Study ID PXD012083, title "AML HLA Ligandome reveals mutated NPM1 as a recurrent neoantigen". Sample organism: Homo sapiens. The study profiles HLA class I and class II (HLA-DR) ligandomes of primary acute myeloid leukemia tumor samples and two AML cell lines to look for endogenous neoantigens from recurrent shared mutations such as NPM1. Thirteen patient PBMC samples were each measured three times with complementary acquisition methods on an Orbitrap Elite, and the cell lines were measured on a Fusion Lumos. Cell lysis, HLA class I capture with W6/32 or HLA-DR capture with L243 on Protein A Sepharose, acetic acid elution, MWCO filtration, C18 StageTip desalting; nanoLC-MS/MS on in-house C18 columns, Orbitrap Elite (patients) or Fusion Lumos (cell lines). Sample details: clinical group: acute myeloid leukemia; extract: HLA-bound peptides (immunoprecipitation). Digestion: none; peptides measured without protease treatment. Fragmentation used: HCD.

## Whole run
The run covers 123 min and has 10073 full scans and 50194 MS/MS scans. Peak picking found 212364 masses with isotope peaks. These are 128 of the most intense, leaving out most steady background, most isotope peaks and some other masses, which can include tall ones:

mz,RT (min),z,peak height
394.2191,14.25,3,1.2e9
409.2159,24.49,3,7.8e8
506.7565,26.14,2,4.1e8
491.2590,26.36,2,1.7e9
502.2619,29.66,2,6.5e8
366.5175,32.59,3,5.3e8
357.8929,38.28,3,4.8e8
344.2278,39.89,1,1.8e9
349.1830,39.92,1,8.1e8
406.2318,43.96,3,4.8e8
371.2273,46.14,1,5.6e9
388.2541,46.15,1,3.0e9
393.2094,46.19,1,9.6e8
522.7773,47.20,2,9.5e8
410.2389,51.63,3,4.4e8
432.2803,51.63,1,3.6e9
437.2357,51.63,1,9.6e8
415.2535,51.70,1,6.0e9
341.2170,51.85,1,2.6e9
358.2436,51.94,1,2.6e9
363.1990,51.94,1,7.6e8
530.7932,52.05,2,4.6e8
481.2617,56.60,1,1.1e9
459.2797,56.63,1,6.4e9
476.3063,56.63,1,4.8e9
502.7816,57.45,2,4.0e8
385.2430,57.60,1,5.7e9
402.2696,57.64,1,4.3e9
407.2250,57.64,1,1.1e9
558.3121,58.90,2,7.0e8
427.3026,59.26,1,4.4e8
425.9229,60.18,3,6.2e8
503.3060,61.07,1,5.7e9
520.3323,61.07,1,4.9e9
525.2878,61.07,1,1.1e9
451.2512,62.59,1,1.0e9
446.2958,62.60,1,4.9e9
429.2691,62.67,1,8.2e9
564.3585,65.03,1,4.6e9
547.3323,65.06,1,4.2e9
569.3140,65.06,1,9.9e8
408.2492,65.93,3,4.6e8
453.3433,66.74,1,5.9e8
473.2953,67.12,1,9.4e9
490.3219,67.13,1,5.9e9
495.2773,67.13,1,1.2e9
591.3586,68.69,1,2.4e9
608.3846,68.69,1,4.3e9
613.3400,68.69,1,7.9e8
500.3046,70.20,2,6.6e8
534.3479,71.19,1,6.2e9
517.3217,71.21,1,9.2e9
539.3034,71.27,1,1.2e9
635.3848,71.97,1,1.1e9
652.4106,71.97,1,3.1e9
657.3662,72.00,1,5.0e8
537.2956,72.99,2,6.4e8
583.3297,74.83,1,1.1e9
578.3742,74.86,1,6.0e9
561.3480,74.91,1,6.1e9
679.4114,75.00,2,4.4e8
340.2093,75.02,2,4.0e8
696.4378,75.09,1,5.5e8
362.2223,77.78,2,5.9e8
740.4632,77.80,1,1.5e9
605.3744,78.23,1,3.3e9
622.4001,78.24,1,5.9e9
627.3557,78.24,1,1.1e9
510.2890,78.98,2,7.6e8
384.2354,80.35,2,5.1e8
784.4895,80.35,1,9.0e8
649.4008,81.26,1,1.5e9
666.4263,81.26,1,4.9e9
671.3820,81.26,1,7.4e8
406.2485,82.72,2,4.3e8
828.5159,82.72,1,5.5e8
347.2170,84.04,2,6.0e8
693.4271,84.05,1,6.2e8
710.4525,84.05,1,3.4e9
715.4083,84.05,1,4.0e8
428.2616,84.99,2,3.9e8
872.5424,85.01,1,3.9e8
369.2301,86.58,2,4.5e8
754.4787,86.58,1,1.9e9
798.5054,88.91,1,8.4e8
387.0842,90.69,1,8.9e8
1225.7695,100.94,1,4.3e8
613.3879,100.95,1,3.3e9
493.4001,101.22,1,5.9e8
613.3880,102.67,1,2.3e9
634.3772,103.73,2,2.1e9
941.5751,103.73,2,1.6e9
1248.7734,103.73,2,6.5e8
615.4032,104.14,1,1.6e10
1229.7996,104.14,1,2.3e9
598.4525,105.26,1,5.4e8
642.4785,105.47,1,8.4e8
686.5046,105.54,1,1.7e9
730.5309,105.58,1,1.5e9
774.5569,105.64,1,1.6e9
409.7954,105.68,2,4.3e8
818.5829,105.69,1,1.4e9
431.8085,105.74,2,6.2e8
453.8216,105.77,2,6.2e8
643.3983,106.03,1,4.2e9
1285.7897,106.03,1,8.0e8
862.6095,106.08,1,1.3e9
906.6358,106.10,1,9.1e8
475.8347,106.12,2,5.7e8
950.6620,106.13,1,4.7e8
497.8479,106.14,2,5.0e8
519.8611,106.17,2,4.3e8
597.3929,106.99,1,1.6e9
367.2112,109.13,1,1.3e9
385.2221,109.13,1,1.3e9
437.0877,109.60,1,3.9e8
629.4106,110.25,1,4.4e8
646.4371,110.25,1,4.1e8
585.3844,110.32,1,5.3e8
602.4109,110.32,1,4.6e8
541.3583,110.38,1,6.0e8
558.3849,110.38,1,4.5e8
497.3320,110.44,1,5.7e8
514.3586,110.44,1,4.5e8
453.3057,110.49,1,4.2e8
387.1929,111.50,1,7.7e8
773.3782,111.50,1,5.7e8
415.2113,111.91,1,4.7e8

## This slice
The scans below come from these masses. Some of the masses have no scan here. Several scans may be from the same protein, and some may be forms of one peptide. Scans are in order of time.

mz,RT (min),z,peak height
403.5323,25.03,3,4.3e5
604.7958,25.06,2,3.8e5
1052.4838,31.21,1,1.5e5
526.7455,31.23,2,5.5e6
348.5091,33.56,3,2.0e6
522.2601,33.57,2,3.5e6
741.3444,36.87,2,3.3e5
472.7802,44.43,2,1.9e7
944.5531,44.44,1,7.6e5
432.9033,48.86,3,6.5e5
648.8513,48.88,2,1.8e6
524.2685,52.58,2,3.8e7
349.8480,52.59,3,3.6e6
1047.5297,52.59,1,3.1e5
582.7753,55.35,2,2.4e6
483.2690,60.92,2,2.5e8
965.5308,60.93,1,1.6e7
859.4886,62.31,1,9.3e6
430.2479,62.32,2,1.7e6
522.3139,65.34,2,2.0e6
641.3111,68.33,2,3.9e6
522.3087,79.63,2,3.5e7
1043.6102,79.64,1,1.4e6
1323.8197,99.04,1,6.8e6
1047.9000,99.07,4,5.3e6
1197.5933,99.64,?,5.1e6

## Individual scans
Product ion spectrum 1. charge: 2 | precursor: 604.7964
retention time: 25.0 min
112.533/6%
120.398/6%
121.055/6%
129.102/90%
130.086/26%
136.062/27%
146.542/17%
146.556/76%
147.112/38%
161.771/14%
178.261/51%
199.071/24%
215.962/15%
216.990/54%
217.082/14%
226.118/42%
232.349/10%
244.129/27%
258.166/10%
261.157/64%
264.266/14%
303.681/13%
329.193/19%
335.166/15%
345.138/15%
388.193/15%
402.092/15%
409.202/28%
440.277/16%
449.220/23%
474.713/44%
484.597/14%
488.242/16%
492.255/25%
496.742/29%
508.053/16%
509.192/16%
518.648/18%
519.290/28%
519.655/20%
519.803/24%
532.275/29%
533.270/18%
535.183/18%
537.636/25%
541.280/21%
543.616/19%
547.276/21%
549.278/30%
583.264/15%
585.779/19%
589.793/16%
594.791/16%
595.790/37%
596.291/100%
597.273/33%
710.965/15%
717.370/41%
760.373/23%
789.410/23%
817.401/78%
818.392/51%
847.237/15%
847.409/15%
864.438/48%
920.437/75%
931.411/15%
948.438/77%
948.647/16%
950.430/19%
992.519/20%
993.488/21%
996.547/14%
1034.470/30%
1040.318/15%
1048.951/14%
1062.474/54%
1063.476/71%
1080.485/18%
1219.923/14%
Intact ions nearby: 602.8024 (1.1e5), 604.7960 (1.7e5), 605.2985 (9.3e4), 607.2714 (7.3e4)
Suggested sequence: RTAYGPNGMNK
Confidence in the match: confident
Protein: T-complex protein 1 subunit theta (CCT8, P50990)
Fragment assignments:
* 129.102 = y1-H2O
* 130.086 = y1-NH3
* 147.112 = y1
* 244.129 = y2-NH3
* 261.157 = y2
* 329.193 = b3
* 409.202 = b8 2+
* 449.220 = y4
* 474.713 = b9 2+
* 492.255 = b4
* 549.278 = b5
* 595.790 = prec-H2O 2+
* 596.291 = prec-NH3 2+
* 760.373 = b7
* 817.401 = b8
* 920.437 = a9
* 931.411 = b9-NH3
* 948.438 = b9
* 1034.470 = y10-H2O
* 1062.474 = b10
* 1063.476 = b10 iso1

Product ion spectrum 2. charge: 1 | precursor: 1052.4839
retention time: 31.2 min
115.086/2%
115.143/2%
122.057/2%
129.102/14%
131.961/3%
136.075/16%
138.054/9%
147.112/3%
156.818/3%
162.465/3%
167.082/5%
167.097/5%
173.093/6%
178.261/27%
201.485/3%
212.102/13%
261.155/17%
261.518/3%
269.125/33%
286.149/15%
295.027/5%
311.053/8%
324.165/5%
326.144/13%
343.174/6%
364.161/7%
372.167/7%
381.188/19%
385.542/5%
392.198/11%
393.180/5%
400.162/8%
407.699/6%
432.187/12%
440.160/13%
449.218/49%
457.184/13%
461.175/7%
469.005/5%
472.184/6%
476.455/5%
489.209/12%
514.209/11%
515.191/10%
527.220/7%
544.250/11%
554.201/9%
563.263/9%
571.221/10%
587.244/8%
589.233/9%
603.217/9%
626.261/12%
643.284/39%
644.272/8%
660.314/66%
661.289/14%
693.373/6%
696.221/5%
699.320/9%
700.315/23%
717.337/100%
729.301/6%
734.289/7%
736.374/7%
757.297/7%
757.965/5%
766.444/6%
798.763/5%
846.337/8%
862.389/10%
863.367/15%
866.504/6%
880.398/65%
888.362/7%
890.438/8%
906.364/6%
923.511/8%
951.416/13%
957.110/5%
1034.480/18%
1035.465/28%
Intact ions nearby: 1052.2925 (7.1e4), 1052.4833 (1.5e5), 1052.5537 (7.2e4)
Relative to scan 1, the neutral mass is about 156.10 Da lighter. The peaks in common include scan 1's y1, y2 and y4. Moved by the same mass: scan 1's b3 to 173.093 (b2 here), b5 to 393.180 (b4 here), b8 to 661.289 (b7 here), b10 to 906.364 (b9 here).
Suggested sequence: TAYGPNGMNK
Confidence in the match: confident
Protein: T-complex protein 1 subunit theta (CCT8, P50990)
Fragment assignments:
* 129.102 = y1-H2O
* 136.075 = Imm-Y
* 147.112 = y1
* 173.093 = b2
* 212.102 = internal-PN
* 261.155 = y2
* 269.125 = internal-GPN
* 326.144 = internal-GPNG
* 392.198 = y3
* 393.180 = b4
* 400.162 = internal-PNGM
* 432.187 = internal-YGPN
* 449.218 = y4
* 514.209 = internal-PNGMN
* 563.263 = y5
* 587.244 = b6-NH3
* 643.284 = b7-H2O
* 644.272 = b7-NH3
* 660.314 = y6
* 661.289 = b7
* 700.315 = y7-NH3
* 717.337 = y7
* 863.367 = y8-NH3
* 880.398 = y8
* 888.362 = b9-H2O
* 906.364 = b9
* 951.416 = y9
* 1034.480 = prec-H2O
* 1035.465 = prec-NH3

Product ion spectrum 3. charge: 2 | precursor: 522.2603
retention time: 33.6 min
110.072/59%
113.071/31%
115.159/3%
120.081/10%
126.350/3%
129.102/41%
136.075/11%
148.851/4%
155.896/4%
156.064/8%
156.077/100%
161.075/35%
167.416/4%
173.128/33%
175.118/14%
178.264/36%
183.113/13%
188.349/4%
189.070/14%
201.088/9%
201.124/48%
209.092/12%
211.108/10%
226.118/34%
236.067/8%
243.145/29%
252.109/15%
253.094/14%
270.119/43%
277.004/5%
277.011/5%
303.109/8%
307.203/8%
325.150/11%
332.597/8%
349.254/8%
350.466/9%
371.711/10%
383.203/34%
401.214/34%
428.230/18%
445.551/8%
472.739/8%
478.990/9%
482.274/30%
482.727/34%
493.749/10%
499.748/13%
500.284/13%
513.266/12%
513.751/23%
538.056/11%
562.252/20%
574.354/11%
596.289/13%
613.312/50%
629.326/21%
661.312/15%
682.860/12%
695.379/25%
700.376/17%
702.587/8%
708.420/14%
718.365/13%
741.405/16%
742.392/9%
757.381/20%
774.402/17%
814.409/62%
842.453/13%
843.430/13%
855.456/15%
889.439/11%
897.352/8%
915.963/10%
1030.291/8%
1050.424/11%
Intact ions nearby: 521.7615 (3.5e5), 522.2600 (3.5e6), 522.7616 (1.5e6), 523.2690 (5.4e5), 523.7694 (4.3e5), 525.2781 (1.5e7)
Suggested sequence: GMNKMVINH
Confidence in the match: confident
Protein: T-complex protein 1 subunit theta (CCT8, P50990)
Fragment assignments:
* 110.072 = Imm-H
* 156.077 = y1
* 161.075 = a2
* 189.070 = b2
* 252.109 = y2-H2O
* 253.094 = y2-NH3
* 270.119 = y2
* 303.109 = b3
* 383.203 = y3
* 428.230 = y7 2+
* 482.274 = y4
* 493.749 = y8 2+
* 513.751 = prec-NH3 2+
* 562.252 = b5
* 596.289 = y5-NH3
* 613.312 = y5
* 661.312 = b6
* 741.405 = y6
* 757.381 = b7-NH3
* 774.402 = b7
* 855.456 = y7

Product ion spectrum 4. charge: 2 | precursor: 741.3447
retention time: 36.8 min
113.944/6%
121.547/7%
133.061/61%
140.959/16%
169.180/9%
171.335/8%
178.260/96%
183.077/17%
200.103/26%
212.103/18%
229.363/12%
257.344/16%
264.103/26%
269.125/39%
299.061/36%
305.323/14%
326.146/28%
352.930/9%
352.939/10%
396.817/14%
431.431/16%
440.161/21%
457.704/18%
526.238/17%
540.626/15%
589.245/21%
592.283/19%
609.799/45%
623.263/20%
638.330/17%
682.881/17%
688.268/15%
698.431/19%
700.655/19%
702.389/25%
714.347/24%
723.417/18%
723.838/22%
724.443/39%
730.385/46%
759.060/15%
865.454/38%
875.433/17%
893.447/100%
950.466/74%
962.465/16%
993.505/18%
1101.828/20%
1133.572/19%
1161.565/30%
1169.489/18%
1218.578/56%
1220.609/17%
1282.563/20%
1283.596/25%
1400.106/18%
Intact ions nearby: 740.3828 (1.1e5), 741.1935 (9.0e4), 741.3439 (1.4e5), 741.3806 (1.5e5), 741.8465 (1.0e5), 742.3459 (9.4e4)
Suggested sequence: AQTTRTAYGPNGMN
Confidence in the match: confident
Protein: T-complex protein 1 subunit theta (CCT8, P50990)
Fragment assignments:
* 133.061 = y1
* 183.077 = b2-NH3
* 200.103 = b2
* 264.103 = y2
* 269.125 = internal-GPN
* 326.146 = internal-GPNG
* 589.245 = y6
* 609.799 = b12 2+
* 702.389 = a7
* 730.385 = b7
* 865.454 = a8
* 875.433 = b8-H2O
* 893.447 = b8
* 950.466 = b9
* 1133.572 = a11
* 1161.565 = b11
* 1218.578 = b12
* 1282.563 = y12

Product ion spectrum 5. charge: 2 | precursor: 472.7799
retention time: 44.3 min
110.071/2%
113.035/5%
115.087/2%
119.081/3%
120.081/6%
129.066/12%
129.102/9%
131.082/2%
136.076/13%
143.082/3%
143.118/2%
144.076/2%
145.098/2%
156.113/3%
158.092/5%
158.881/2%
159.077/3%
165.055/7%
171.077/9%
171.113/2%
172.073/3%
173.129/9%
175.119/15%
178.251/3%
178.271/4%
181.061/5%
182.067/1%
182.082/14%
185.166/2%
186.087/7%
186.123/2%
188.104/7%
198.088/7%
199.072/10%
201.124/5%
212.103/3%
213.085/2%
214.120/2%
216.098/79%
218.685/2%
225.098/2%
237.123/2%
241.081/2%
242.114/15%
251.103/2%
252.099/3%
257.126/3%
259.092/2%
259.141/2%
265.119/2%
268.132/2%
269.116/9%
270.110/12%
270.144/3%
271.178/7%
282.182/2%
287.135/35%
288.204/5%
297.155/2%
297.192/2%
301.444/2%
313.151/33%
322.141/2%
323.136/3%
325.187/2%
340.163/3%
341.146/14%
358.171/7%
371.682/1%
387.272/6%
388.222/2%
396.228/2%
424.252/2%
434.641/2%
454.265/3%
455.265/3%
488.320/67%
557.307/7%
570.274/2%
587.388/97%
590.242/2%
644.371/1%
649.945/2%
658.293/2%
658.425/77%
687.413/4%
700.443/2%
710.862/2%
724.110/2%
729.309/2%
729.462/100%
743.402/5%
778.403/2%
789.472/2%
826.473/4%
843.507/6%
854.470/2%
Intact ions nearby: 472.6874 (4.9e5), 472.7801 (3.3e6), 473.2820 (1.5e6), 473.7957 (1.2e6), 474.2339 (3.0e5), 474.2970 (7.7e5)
Suggested sequence: TNAAVTVLR
Confidence in the match: confident
Protein: T-complex protein 1 subunit theta (CCT8, P50990)
Fragment assignments:
* 115.087 = internal-AA-CO
* 143.082 = internal-AA
* 143.118 = internal-AV-CO
* 158.092 = y1-NH3
* 171.113 = internal-AV
* 173.129 = internal-VT-CO
* 175.119 = y1
* 186.087 = internal-NA
* 188.104 = a2
* 198.088 = b2-H2O
* 199.072 = b2-NH3
* 201.124 = internal-VT
* 216.098 = b2
* 257.126 = internal-NAA
* 259.141 = a3
* 270.110 = b3-NH3
* 271.178 = y2-NH3
* 287.135 = b3
* 288.204 = y2
* 340.163 = b4-H2O
* 341.146 = b4-NH3
* 358.171 = b4
* 387.272 = y3
* 488.320 = y4
* 587.388 = y5
* 658.425 = y6
* 729.462 = y7
* 826.473 = y8-NH3
* 843.507 = y8

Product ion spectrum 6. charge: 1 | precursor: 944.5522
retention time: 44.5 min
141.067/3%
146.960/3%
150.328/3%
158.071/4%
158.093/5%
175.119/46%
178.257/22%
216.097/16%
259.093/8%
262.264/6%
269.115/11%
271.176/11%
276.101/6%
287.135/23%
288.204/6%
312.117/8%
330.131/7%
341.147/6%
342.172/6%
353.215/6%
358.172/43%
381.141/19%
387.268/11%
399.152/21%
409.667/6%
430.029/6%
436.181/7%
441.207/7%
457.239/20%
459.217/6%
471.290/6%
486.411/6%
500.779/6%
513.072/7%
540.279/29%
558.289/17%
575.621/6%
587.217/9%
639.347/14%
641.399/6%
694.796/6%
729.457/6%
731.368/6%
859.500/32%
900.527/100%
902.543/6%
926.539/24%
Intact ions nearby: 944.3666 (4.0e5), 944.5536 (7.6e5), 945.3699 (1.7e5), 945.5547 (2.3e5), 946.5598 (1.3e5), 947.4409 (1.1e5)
Same neutral mass as scan 5, in a different charge state and at about the same time. Recurring here: scan 5's b2, b3, b4, y1, y2, y3 and y7.
Suggested sequence: TNAAVTVLR
Confidence in the match: confident
Protein: T-complex protein 1 subunit theta (CCT8, P50990)
Fragment assignments:
* 175.119 = y1
* 216.097 = b2
* 287.135 = b3
* 288.204 = y2
* 341.147 = b4-NH3
* 358.172 = b4
* 387.268 = y3
* 457.239 = b5
* 471.290 = y4-NH3
* 540.279 = b6-H2O
* 558.289 = b6
* 639.347 = b7-H2O
* 641.399 = y6-NH3
* 729.457 = y7
* 926.539 = prec-H2O

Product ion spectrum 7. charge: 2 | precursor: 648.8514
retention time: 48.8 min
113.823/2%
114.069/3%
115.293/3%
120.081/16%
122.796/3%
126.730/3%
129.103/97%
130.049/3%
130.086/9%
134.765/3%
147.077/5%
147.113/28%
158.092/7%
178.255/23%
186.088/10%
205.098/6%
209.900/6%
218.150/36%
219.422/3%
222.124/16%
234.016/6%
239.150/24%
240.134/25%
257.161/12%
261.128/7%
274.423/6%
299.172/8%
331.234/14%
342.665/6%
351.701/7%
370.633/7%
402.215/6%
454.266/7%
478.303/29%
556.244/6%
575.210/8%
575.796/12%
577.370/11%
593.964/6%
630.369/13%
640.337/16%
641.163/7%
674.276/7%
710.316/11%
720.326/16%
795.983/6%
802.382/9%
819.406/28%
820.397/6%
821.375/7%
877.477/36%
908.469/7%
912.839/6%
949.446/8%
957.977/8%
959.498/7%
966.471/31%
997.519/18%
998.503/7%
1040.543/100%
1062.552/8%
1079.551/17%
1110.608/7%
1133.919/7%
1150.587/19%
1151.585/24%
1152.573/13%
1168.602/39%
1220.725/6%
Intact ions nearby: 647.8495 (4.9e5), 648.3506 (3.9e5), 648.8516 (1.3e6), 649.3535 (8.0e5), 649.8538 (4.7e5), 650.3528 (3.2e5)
Suggested sequence: KQYGNEVFLAK
Confidence in the match: confident
Protein: T-complex protein 1 subunit theta (CCT8, P50990)
Fragment assignments:
* 120.081 = Imm-F
* 129.103 = y1-H2O
* 130.086 = y1-NH3
* 147.113 = y1
* 218.150 = y2
* 239.150 = b2-H2O
* 240.134 = b2-NH3
* 257.161 = b2
* 331.234 = y3
* 402.215 = b3-H2O
* 478.303 = y4
* 575.796 = b10 2+
* 577.370 = y5
* 640.337 = prec-NH3 2+
* 720.326 = b6
* 802.382 = b7-NH3
* 819.406 = b7
* 877.477 = y8
* 949.446 = b8-NH3
* 966.471 = b8
* 1040.543 = y9
* 1079.551 = b9
* 1150.587 = b10
* 1151.585 = y10-NH3
* 1168.602 = y10

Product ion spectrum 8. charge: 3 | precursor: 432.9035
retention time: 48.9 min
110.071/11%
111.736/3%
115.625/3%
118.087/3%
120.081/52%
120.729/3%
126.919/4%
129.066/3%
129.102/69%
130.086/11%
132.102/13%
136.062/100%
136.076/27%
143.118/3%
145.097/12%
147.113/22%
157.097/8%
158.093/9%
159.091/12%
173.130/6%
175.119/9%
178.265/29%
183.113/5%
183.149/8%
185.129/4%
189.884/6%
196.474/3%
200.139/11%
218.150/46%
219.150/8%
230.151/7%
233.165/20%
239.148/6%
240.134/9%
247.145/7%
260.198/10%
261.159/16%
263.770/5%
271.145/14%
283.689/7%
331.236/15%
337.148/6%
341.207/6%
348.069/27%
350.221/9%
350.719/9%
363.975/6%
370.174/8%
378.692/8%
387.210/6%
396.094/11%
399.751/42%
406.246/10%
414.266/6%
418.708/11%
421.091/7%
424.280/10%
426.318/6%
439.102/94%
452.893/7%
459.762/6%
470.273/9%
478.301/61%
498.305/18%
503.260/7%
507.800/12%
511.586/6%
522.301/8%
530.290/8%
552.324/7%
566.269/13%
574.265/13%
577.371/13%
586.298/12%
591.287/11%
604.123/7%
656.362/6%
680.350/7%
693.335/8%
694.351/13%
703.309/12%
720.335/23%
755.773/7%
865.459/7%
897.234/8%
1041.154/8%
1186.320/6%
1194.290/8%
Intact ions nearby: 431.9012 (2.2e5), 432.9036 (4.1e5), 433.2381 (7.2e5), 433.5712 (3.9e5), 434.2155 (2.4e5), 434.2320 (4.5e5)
Same neutral mass as scan 7, in a different charge state and at about the same time. Shared peaks include scan 7's b6, y1, y2, y3, y4 and y5.
Suggested sequence: KQYGNEVFLAK
Confidence in the match: confident
Protein: T-complex protein 1 subunit theta (CCT8, P50990)
Fragment assignments:
* 120.081 = b2-H2O 2+
* 129.102 = y1-H2O
* 130.086 = y1-NH3
* 136.076 = Imm-Y
* 147.113 = y1
* 200.139 = y2-H2O
* 218.150 = y2
* 239.148 = b2-H2O
* 240.134 = b2-NH3
* 331.236 = y3
* 478.301 = y4
* 574.265 = b5-NH3
* 577.371 = y5
* 591.287 = b5
* 703.309 = b6-NH3
* 720.335 = b6

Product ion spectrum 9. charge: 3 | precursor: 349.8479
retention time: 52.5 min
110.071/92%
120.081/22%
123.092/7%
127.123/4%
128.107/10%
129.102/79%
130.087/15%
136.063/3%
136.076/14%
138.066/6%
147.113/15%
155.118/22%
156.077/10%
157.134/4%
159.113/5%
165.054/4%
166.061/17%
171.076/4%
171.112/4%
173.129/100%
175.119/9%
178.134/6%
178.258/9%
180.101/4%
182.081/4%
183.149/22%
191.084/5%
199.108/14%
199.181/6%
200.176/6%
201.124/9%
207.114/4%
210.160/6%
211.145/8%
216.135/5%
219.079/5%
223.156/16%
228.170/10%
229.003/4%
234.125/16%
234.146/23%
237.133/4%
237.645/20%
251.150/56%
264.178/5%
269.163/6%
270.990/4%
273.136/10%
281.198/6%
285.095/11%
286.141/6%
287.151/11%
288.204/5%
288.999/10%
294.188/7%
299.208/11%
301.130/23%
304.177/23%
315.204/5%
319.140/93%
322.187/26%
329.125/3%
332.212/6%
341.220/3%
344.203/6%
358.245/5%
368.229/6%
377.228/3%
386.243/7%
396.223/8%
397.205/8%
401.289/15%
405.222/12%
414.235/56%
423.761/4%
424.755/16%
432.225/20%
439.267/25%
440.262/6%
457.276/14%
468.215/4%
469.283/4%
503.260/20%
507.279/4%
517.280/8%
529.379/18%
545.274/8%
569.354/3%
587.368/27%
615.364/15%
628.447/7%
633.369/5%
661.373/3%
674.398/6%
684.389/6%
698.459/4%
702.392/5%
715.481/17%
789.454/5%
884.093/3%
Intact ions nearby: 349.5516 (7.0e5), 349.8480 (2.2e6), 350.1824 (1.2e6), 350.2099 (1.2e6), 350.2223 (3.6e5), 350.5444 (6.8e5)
Suggested sequence: KVADMALHY
Confidence in the match: confident
Protein: T-complex protein 1 subunit theta (CCT8, P50990)
Fragment assignments:
* 110.071 = Imm-H
* 136.076 = Imm-Y
* 182.081 = y1
* 199.108 = b4-NH3 2+
* 200.176 = a2
* 210.160 = b2-H2O
* 211.145 = b2-NH3
* 228.170 = b2
* 281.198 = b3-H2O
* 286.141 = internal-VAD
* 299.208 = b3
* 301.130 = y2-H2O
* 319.140 = y2
* 322.187 = internal-ALH
* 386.243 = a4
* 396.223 = b4-H2O
* 397.205 = b4-NH3
* 414.235 = b4
* 432.225 = y3
* 503.260 = y4
* 517.280 = a5
* 545.274 = b5

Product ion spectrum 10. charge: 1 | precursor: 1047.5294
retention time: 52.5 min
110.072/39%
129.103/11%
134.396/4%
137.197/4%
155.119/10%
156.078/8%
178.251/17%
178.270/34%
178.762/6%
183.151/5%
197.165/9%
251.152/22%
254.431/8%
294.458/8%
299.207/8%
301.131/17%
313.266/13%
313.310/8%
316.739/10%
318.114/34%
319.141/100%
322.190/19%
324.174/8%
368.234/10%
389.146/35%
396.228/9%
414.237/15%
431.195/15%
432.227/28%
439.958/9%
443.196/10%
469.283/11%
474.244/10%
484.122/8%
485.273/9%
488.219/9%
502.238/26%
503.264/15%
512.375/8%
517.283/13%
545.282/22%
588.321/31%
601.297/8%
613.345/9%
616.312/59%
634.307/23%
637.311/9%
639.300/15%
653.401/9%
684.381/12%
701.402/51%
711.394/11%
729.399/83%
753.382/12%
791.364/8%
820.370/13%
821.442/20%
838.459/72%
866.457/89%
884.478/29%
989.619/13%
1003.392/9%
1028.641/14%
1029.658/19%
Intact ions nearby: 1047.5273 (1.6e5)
The same neutral mass as scan 9, in a different charge state and at about the same time. Shared peaks include that scan's b3, b4, b5, y2, y3 and y4.
Suggested sequence: KVADMALHY
Confidence in the match: confident
Protein: T-complex protein 1 subunit theta (CCT8, P50990)
Fragment assignments:
* 110.072 = Imm-H
* 251.152 = internal-LH
* 299.207 = b3
* 301.131 = y2-H2O
* 318.114 = internal-ADM
* 319.141 = y2
* 322.190 = internal-ALH
* 396.228 = b4-H2O
* 414.237 = b4
* 431.195 = internal-DMAL
* 432.227 = y3
* 503.264 = y4
* 517.283 = a5
* 545.282 = b5
* 588.321 = a6
* 616.312 = b6
* 634.307 = y5
* 701.402 = a7
* 711.394 = b7-H2O
* 729.399 = b7
* 820.370 = y7
* 838.459 = a8
* 866.457 = b8

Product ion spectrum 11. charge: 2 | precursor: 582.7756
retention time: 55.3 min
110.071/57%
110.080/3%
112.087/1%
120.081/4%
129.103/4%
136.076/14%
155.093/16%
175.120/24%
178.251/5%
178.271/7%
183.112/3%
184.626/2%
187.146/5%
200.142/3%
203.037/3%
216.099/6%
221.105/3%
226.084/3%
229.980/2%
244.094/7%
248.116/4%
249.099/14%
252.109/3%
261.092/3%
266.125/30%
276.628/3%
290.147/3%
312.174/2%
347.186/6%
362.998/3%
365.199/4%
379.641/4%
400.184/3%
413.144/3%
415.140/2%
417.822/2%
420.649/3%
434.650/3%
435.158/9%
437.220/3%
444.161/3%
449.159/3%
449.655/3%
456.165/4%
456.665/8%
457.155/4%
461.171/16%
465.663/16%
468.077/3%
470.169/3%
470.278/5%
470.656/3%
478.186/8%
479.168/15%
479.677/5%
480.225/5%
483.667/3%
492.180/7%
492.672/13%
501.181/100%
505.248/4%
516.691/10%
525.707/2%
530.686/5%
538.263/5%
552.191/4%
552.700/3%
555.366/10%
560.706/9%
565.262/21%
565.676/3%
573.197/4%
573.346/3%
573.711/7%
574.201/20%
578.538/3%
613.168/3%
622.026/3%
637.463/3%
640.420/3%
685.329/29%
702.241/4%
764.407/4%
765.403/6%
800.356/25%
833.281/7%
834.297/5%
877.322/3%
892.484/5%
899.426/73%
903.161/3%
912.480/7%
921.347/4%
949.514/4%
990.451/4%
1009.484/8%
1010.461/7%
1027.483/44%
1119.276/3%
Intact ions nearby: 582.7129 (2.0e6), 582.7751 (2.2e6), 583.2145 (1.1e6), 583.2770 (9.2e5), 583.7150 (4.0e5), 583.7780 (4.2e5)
Suggested sequence: HQVDFTFDR
Confidence in the match: confident
Protein: Tumor necrosis factor alpha-induced protein 8-like protein 1 (TNFAIP8L1, Q8WVP5)
Fragment assignments:
* 110.071 = Imm-H
* 112.087 = Imm-R-NH3
* 120.081 = Imm-F
* 175.120 = y1
* 248.116 = b2-H2O
* 249.099 = b2-NH3
* 266.125 = b2
* 290.147 = y2
* 347.186 = b3-H2O
* 365.199 = b3
* 437.220 = y3
* 480.225 = b4
* 505.248 = y8-H2O 2+
* 538.263 = y4
* 685.329 = y5
* 800.356 = y6
* 899.426 = y7
* 990.451 = b8
* 1009.484 = y8-H2O
* 1010.461 = y8-NH3
* 1027.483 = y8

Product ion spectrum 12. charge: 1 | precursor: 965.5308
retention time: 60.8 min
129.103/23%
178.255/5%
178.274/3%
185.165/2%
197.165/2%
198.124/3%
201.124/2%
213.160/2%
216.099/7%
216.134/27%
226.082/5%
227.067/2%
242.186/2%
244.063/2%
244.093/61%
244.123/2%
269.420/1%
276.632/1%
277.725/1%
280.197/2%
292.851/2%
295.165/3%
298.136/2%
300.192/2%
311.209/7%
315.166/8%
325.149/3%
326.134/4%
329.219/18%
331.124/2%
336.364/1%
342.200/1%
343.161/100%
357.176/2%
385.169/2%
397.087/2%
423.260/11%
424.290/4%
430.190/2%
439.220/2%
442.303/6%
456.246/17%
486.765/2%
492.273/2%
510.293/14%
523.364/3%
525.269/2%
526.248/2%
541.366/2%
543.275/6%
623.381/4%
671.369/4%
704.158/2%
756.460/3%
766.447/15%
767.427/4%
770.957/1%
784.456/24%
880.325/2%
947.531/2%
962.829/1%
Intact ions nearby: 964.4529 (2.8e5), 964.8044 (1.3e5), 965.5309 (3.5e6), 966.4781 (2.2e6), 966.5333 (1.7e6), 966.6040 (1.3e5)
Suggested sequence: NEVISKLY
Confidence in the match: confident
Protein: T-complex protein 1 subunit theta (CCT8, P50990)
Fragment assignments:
* 185.165 = internal-VI-CO
* 198.124 = internal-SK-H2O
* 201.124 = internal-IS
* 213.160 = internal-VI
* 216.099 = a2
* 216.134 = internal-SK
* 242.186 = internal-KL
* 244.093 = b2
* 295.165 = y2
* 300.192 = internal-VIS
* 311.209 = internal-ISK-H2O
* 315.166 = a3
* 329.219 = internal-ISK
* 342.200 = internal-EVI
* 343.161 = b3
* 423.260 = y3
* 439.220 = b4-NH3
* 442.303 = internal-ISKL
* 456.246 = b4
* 510.293 = y4
* 525.269 = b5-H2O
* 526.248 = b5-NH3
* 543.275 = b5
* 623.381 = y5
* 671.369 = b6
* 756.460 = a7
* 766.447 = b7-H2O
* 767.427 = b7-NH3
* 784.456 = b7

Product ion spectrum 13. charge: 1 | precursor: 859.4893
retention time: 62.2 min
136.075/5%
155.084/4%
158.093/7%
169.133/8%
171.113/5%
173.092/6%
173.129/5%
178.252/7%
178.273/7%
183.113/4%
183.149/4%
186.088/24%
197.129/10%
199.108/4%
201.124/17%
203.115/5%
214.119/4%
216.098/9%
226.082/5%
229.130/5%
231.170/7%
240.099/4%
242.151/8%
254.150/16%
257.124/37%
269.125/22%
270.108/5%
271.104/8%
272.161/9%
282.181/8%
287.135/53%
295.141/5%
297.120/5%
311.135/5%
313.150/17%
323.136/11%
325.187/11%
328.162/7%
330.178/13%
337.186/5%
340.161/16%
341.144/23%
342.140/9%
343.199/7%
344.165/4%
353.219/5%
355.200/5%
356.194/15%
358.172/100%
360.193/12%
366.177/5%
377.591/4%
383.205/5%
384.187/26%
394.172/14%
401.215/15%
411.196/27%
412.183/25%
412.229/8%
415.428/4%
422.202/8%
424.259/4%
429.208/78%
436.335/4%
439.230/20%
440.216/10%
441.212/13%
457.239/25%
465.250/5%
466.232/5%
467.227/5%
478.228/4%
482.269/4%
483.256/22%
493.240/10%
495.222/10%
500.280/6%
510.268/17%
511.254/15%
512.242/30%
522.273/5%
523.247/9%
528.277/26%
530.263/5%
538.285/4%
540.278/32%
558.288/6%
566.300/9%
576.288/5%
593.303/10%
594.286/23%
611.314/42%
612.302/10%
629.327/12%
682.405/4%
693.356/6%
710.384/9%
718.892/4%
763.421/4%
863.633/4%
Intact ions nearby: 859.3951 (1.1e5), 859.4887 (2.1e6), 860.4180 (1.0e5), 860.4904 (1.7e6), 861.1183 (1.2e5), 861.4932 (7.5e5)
Suggested sequence: ATNAAVTVL
Confidence in the match: confident
Protein: T-complex protein 1 subunit theta (CCT8, P50990)
Fragment assignments:
* 173.092 = b2
* 231.170 = y2
* 242.151 = internal-AAV
* 254.150 = internal-AVT-H2O
* 257.124 = internal-NAA
* 272.161 = internal-AVT
* 287.135 = b3
* 330.178 = a4
* 340.161 = b4-H2O
* 341.144 = b4-NH3
* 343.199 = internal-AAVT
* 356.194 = internal-NAAV
* 358.172 = b4
* 401.215 = a5
* 411.196 = b5-H2O
* 412.183 = b5-NH3
* 429.208 = b5
* 500.280 = a6
* 510.268 = b6-H2O
* 511.254 = b6-NH3
* 528.277 = b6
* 611.314 = b7-H2O
* 612.302 = b7-NH3
* 629.327 = b7
* 710.384 = b8-H2O

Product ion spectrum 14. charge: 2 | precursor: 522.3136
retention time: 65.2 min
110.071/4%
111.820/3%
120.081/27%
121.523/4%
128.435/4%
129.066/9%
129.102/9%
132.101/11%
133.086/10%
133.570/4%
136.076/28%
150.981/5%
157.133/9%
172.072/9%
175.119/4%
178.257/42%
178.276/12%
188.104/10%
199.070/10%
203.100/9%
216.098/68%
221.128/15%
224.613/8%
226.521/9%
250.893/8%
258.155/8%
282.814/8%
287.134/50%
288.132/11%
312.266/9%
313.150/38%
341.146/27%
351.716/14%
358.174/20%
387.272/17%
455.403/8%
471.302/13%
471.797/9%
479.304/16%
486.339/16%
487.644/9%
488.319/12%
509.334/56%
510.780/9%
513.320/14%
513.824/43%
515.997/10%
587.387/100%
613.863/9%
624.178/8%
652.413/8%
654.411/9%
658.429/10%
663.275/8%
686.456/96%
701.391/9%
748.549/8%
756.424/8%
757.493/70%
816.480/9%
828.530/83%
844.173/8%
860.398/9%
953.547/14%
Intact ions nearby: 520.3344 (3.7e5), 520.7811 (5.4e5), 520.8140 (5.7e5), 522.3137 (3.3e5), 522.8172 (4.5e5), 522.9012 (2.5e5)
Compared with scan 5, this peptide measures about 99.07 Da heavier. Recurring here: that scan's b2, b3 and b4. Moved by the same mass: scan 5's y2 to 387.272 (y3 here), y3 to 486.339 (y4 here), y4 to 587.387 (y5 here), y5 to 686.456 (y6 here), y6 to 757.493 (y7 here).
Suggested sequence: TNAAVTVLRV
Confidence in the match: confident
Protein: T-complex protein 1 subunit theta (CCT8, P50990)
Fragment assignments:
* 188.104 = a2
* 199.070 = b2-NH3
* 216.098 = b2
* 287.134 = b3
* 341.146 = b4-NH3
* 358.174 = b4
* 387.272 = y3
* 486.339 = y4
* 587.387 = y5
* 686.456 = y6
* 757.493 = y7
* 828.530 = y8

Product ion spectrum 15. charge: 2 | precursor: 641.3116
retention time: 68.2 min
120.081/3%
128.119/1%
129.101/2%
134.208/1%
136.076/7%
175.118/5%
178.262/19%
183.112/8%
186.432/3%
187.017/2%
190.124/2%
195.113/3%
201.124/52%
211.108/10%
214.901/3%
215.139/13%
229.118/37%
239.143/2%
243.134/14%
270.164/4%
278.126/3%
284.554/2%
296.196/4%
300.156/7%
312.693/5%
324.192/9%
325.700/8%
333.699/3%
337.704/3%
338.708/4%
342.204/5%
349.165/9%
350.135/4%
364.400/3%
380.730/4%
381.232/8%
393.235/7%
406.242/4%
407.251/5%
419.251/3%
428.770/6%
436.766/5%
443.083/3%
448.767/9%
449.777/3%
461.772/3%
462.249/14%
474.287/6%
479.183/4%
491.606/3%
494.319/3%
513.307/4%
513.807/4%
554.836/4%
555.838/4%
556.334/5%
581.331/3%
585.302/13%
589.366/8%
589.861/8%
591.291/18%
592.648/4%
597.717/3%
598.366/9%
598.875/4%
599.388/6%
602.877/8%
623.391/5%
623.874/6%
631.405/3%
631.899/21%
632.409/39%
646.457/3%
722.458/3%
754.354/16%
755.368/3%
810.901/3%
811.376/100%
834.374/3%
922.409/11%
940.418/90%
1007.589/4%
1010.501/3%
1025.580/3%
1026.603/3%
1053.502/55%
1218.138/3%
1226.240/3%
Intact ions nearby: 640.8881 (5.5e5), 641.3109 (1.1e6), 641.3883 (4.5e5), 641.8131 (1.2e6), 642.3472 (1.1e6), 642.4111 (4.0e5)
Suggested sequence: EVIEGYEIACR
Confidence in the match: confident
Protein: T-complex protein 1 subunit theta (CCT8, P50990)
Fragment assignments:
* 136.076 = Imm-Y
* 175.118 = y1
* 201.124 = a2
* 211.108 = b2-H2O
* 215.139 = internal-IE-CO
* 229.118 = b2
* 243.134 = internal-IE
* 278.126 = y2
* 300.156 = internal-IEG
* 324.192 = b3-H2O
* 342.204 = b3
* 349.165 = y3
* 350.135 = internal-EGY
* 462.249 = y4
* 591.291 = y5
* 754.354 = y6
* 811.376 = y7
* 922.409 = y8-H2O
* 940.418 = y8
* 1053.502 = y9

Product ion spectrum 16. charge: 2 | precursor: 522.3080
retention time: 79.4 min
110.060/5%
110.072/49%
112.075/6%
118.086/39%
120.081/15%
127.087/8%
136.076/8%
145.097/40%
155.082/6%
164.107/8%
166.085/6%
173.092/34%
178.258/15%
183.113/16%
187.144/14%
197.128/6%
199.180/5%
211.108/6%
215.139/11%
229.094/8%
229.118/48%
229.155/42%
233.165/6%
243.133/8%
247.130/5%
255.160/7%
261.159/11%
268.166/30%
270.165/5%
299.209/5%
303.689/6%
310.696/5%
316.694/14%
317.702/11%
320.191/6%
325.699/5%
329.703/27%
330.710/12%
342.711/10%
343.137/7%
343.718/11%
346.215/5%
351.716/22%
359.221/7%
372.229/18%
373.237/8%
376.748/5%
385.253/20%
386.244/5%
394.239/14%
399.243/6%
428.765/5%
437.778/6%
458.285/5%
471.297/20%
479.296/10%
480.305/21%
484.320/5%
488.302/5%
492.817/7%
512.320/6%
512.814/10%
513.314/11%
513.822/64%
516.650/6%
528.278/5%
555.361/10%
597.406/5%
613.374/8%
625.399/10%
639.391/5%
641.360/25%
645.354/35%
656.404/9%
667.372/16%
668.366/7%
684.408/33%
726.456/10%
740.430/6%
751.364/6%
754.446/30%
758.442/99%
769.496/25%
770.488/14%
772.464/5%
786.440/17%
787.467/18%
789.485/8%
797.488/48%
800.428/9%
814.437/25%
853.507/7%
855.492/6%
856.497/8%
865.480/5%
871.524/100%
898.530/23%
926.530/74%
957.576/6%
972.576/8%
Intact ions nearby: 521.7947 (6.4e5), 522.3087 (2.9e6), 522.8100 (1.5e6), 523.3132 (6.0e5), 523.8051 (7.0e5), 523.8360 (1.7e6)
Suggested sequence: ATILRELEV
Confidence in the match: confident
Protein: T-complex protein 1 subunit theta (CCT8, P50990)
Fragment assignments:
* 118.086 = y1
* 145.097 = a2
* 155.082 = b2-H2O
* 173.092 = b2
* 187.144 = internal-TI-CO
* 197.128 = internal-TI-H2O
* 215.139 = internal-TI
* 229.118 = y2-H2O
* 243.133 = internal-EL
* 247.130 = y2
* 268.166 = b3-H2O
* 512.320 = internal-ILRE
* 528.278 = internal-RELE
* 555.361 = b5
* 645.354 = y5
* 667.372 = b6-NH3
* 684.408 = b6
* 740.430 = y6-H2O
* 758.442 = y6
* 769.496 = a7
* 797.488 = b7
* 853.507 = y7-H2O
* 871.524 = y7
* 926.530 = b8
* 972.576 = y8

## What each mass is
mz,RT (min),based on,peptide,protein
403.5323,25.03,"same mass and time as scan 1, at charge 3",RTAYGPNGMNK,CCT8
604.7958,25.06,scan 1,RTAYGPNGMNK,CCT8
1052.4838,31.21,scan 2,TAYGPNGMNK,CCT8
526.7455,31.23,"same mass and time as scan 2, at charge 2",TAYGPNGMNK,CCT8
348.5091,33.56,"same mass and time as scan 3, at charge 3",GMNKMVINH,CCT8
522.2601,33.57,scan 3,GMNKMVINH,CCT8
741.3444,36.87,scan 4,AQTTRTAYGPNGMN,CCT8
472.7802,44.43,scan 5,TNAAVTVLR,CCT8
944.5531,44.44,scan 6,TNAAVTVLR,CCT8
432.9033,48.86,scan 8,KQYGNEVFLAK,CCT8
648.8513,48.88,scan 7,KQYGNEVFLAK,CCT8
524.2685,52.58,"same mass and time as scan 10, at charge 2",KVADMALHY,CCT8
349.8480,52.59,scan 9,KVADMALHY,CCT8
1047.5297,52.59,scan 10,KVADMALHY,CCT8
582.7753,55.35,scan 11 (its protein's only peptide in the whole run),HQVDFTFDR,TNFAIP8L1 (rests on one peptide)
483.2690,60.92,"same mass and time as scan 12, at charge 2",NEVISKLY,CCT8
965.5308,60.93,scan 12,NEVISKLY,CCT8
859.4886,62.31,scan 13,ATNAAVTVL,CCT8
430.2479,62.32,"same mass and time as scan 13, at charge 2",ATNAAVTVL,CCT8
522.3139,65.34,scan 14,TNAAVTVLRV,CCT8
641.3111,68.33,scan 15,EVIEGYEIACR,CCT8
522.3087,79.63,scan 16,ATILRELEV,CCT8
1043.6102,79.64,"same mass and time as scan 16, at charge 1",ATILRELEV,CCT8
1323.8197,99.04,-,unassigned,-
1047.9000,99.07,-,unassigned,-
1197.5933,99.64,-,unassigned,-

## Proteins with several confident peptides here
- Scans 1, 2, 3, 4, 5, 6, 7, 8, 9, 10, 12, 13, 14, 15 and 16: 12 peptides of T-complex protein 1 subunit theta (CCT8, P50990). These scans cover residues 40-59, 70-78, 127-137, 171-181, 296-304, 461-468 and 511-521 of its 548 residues.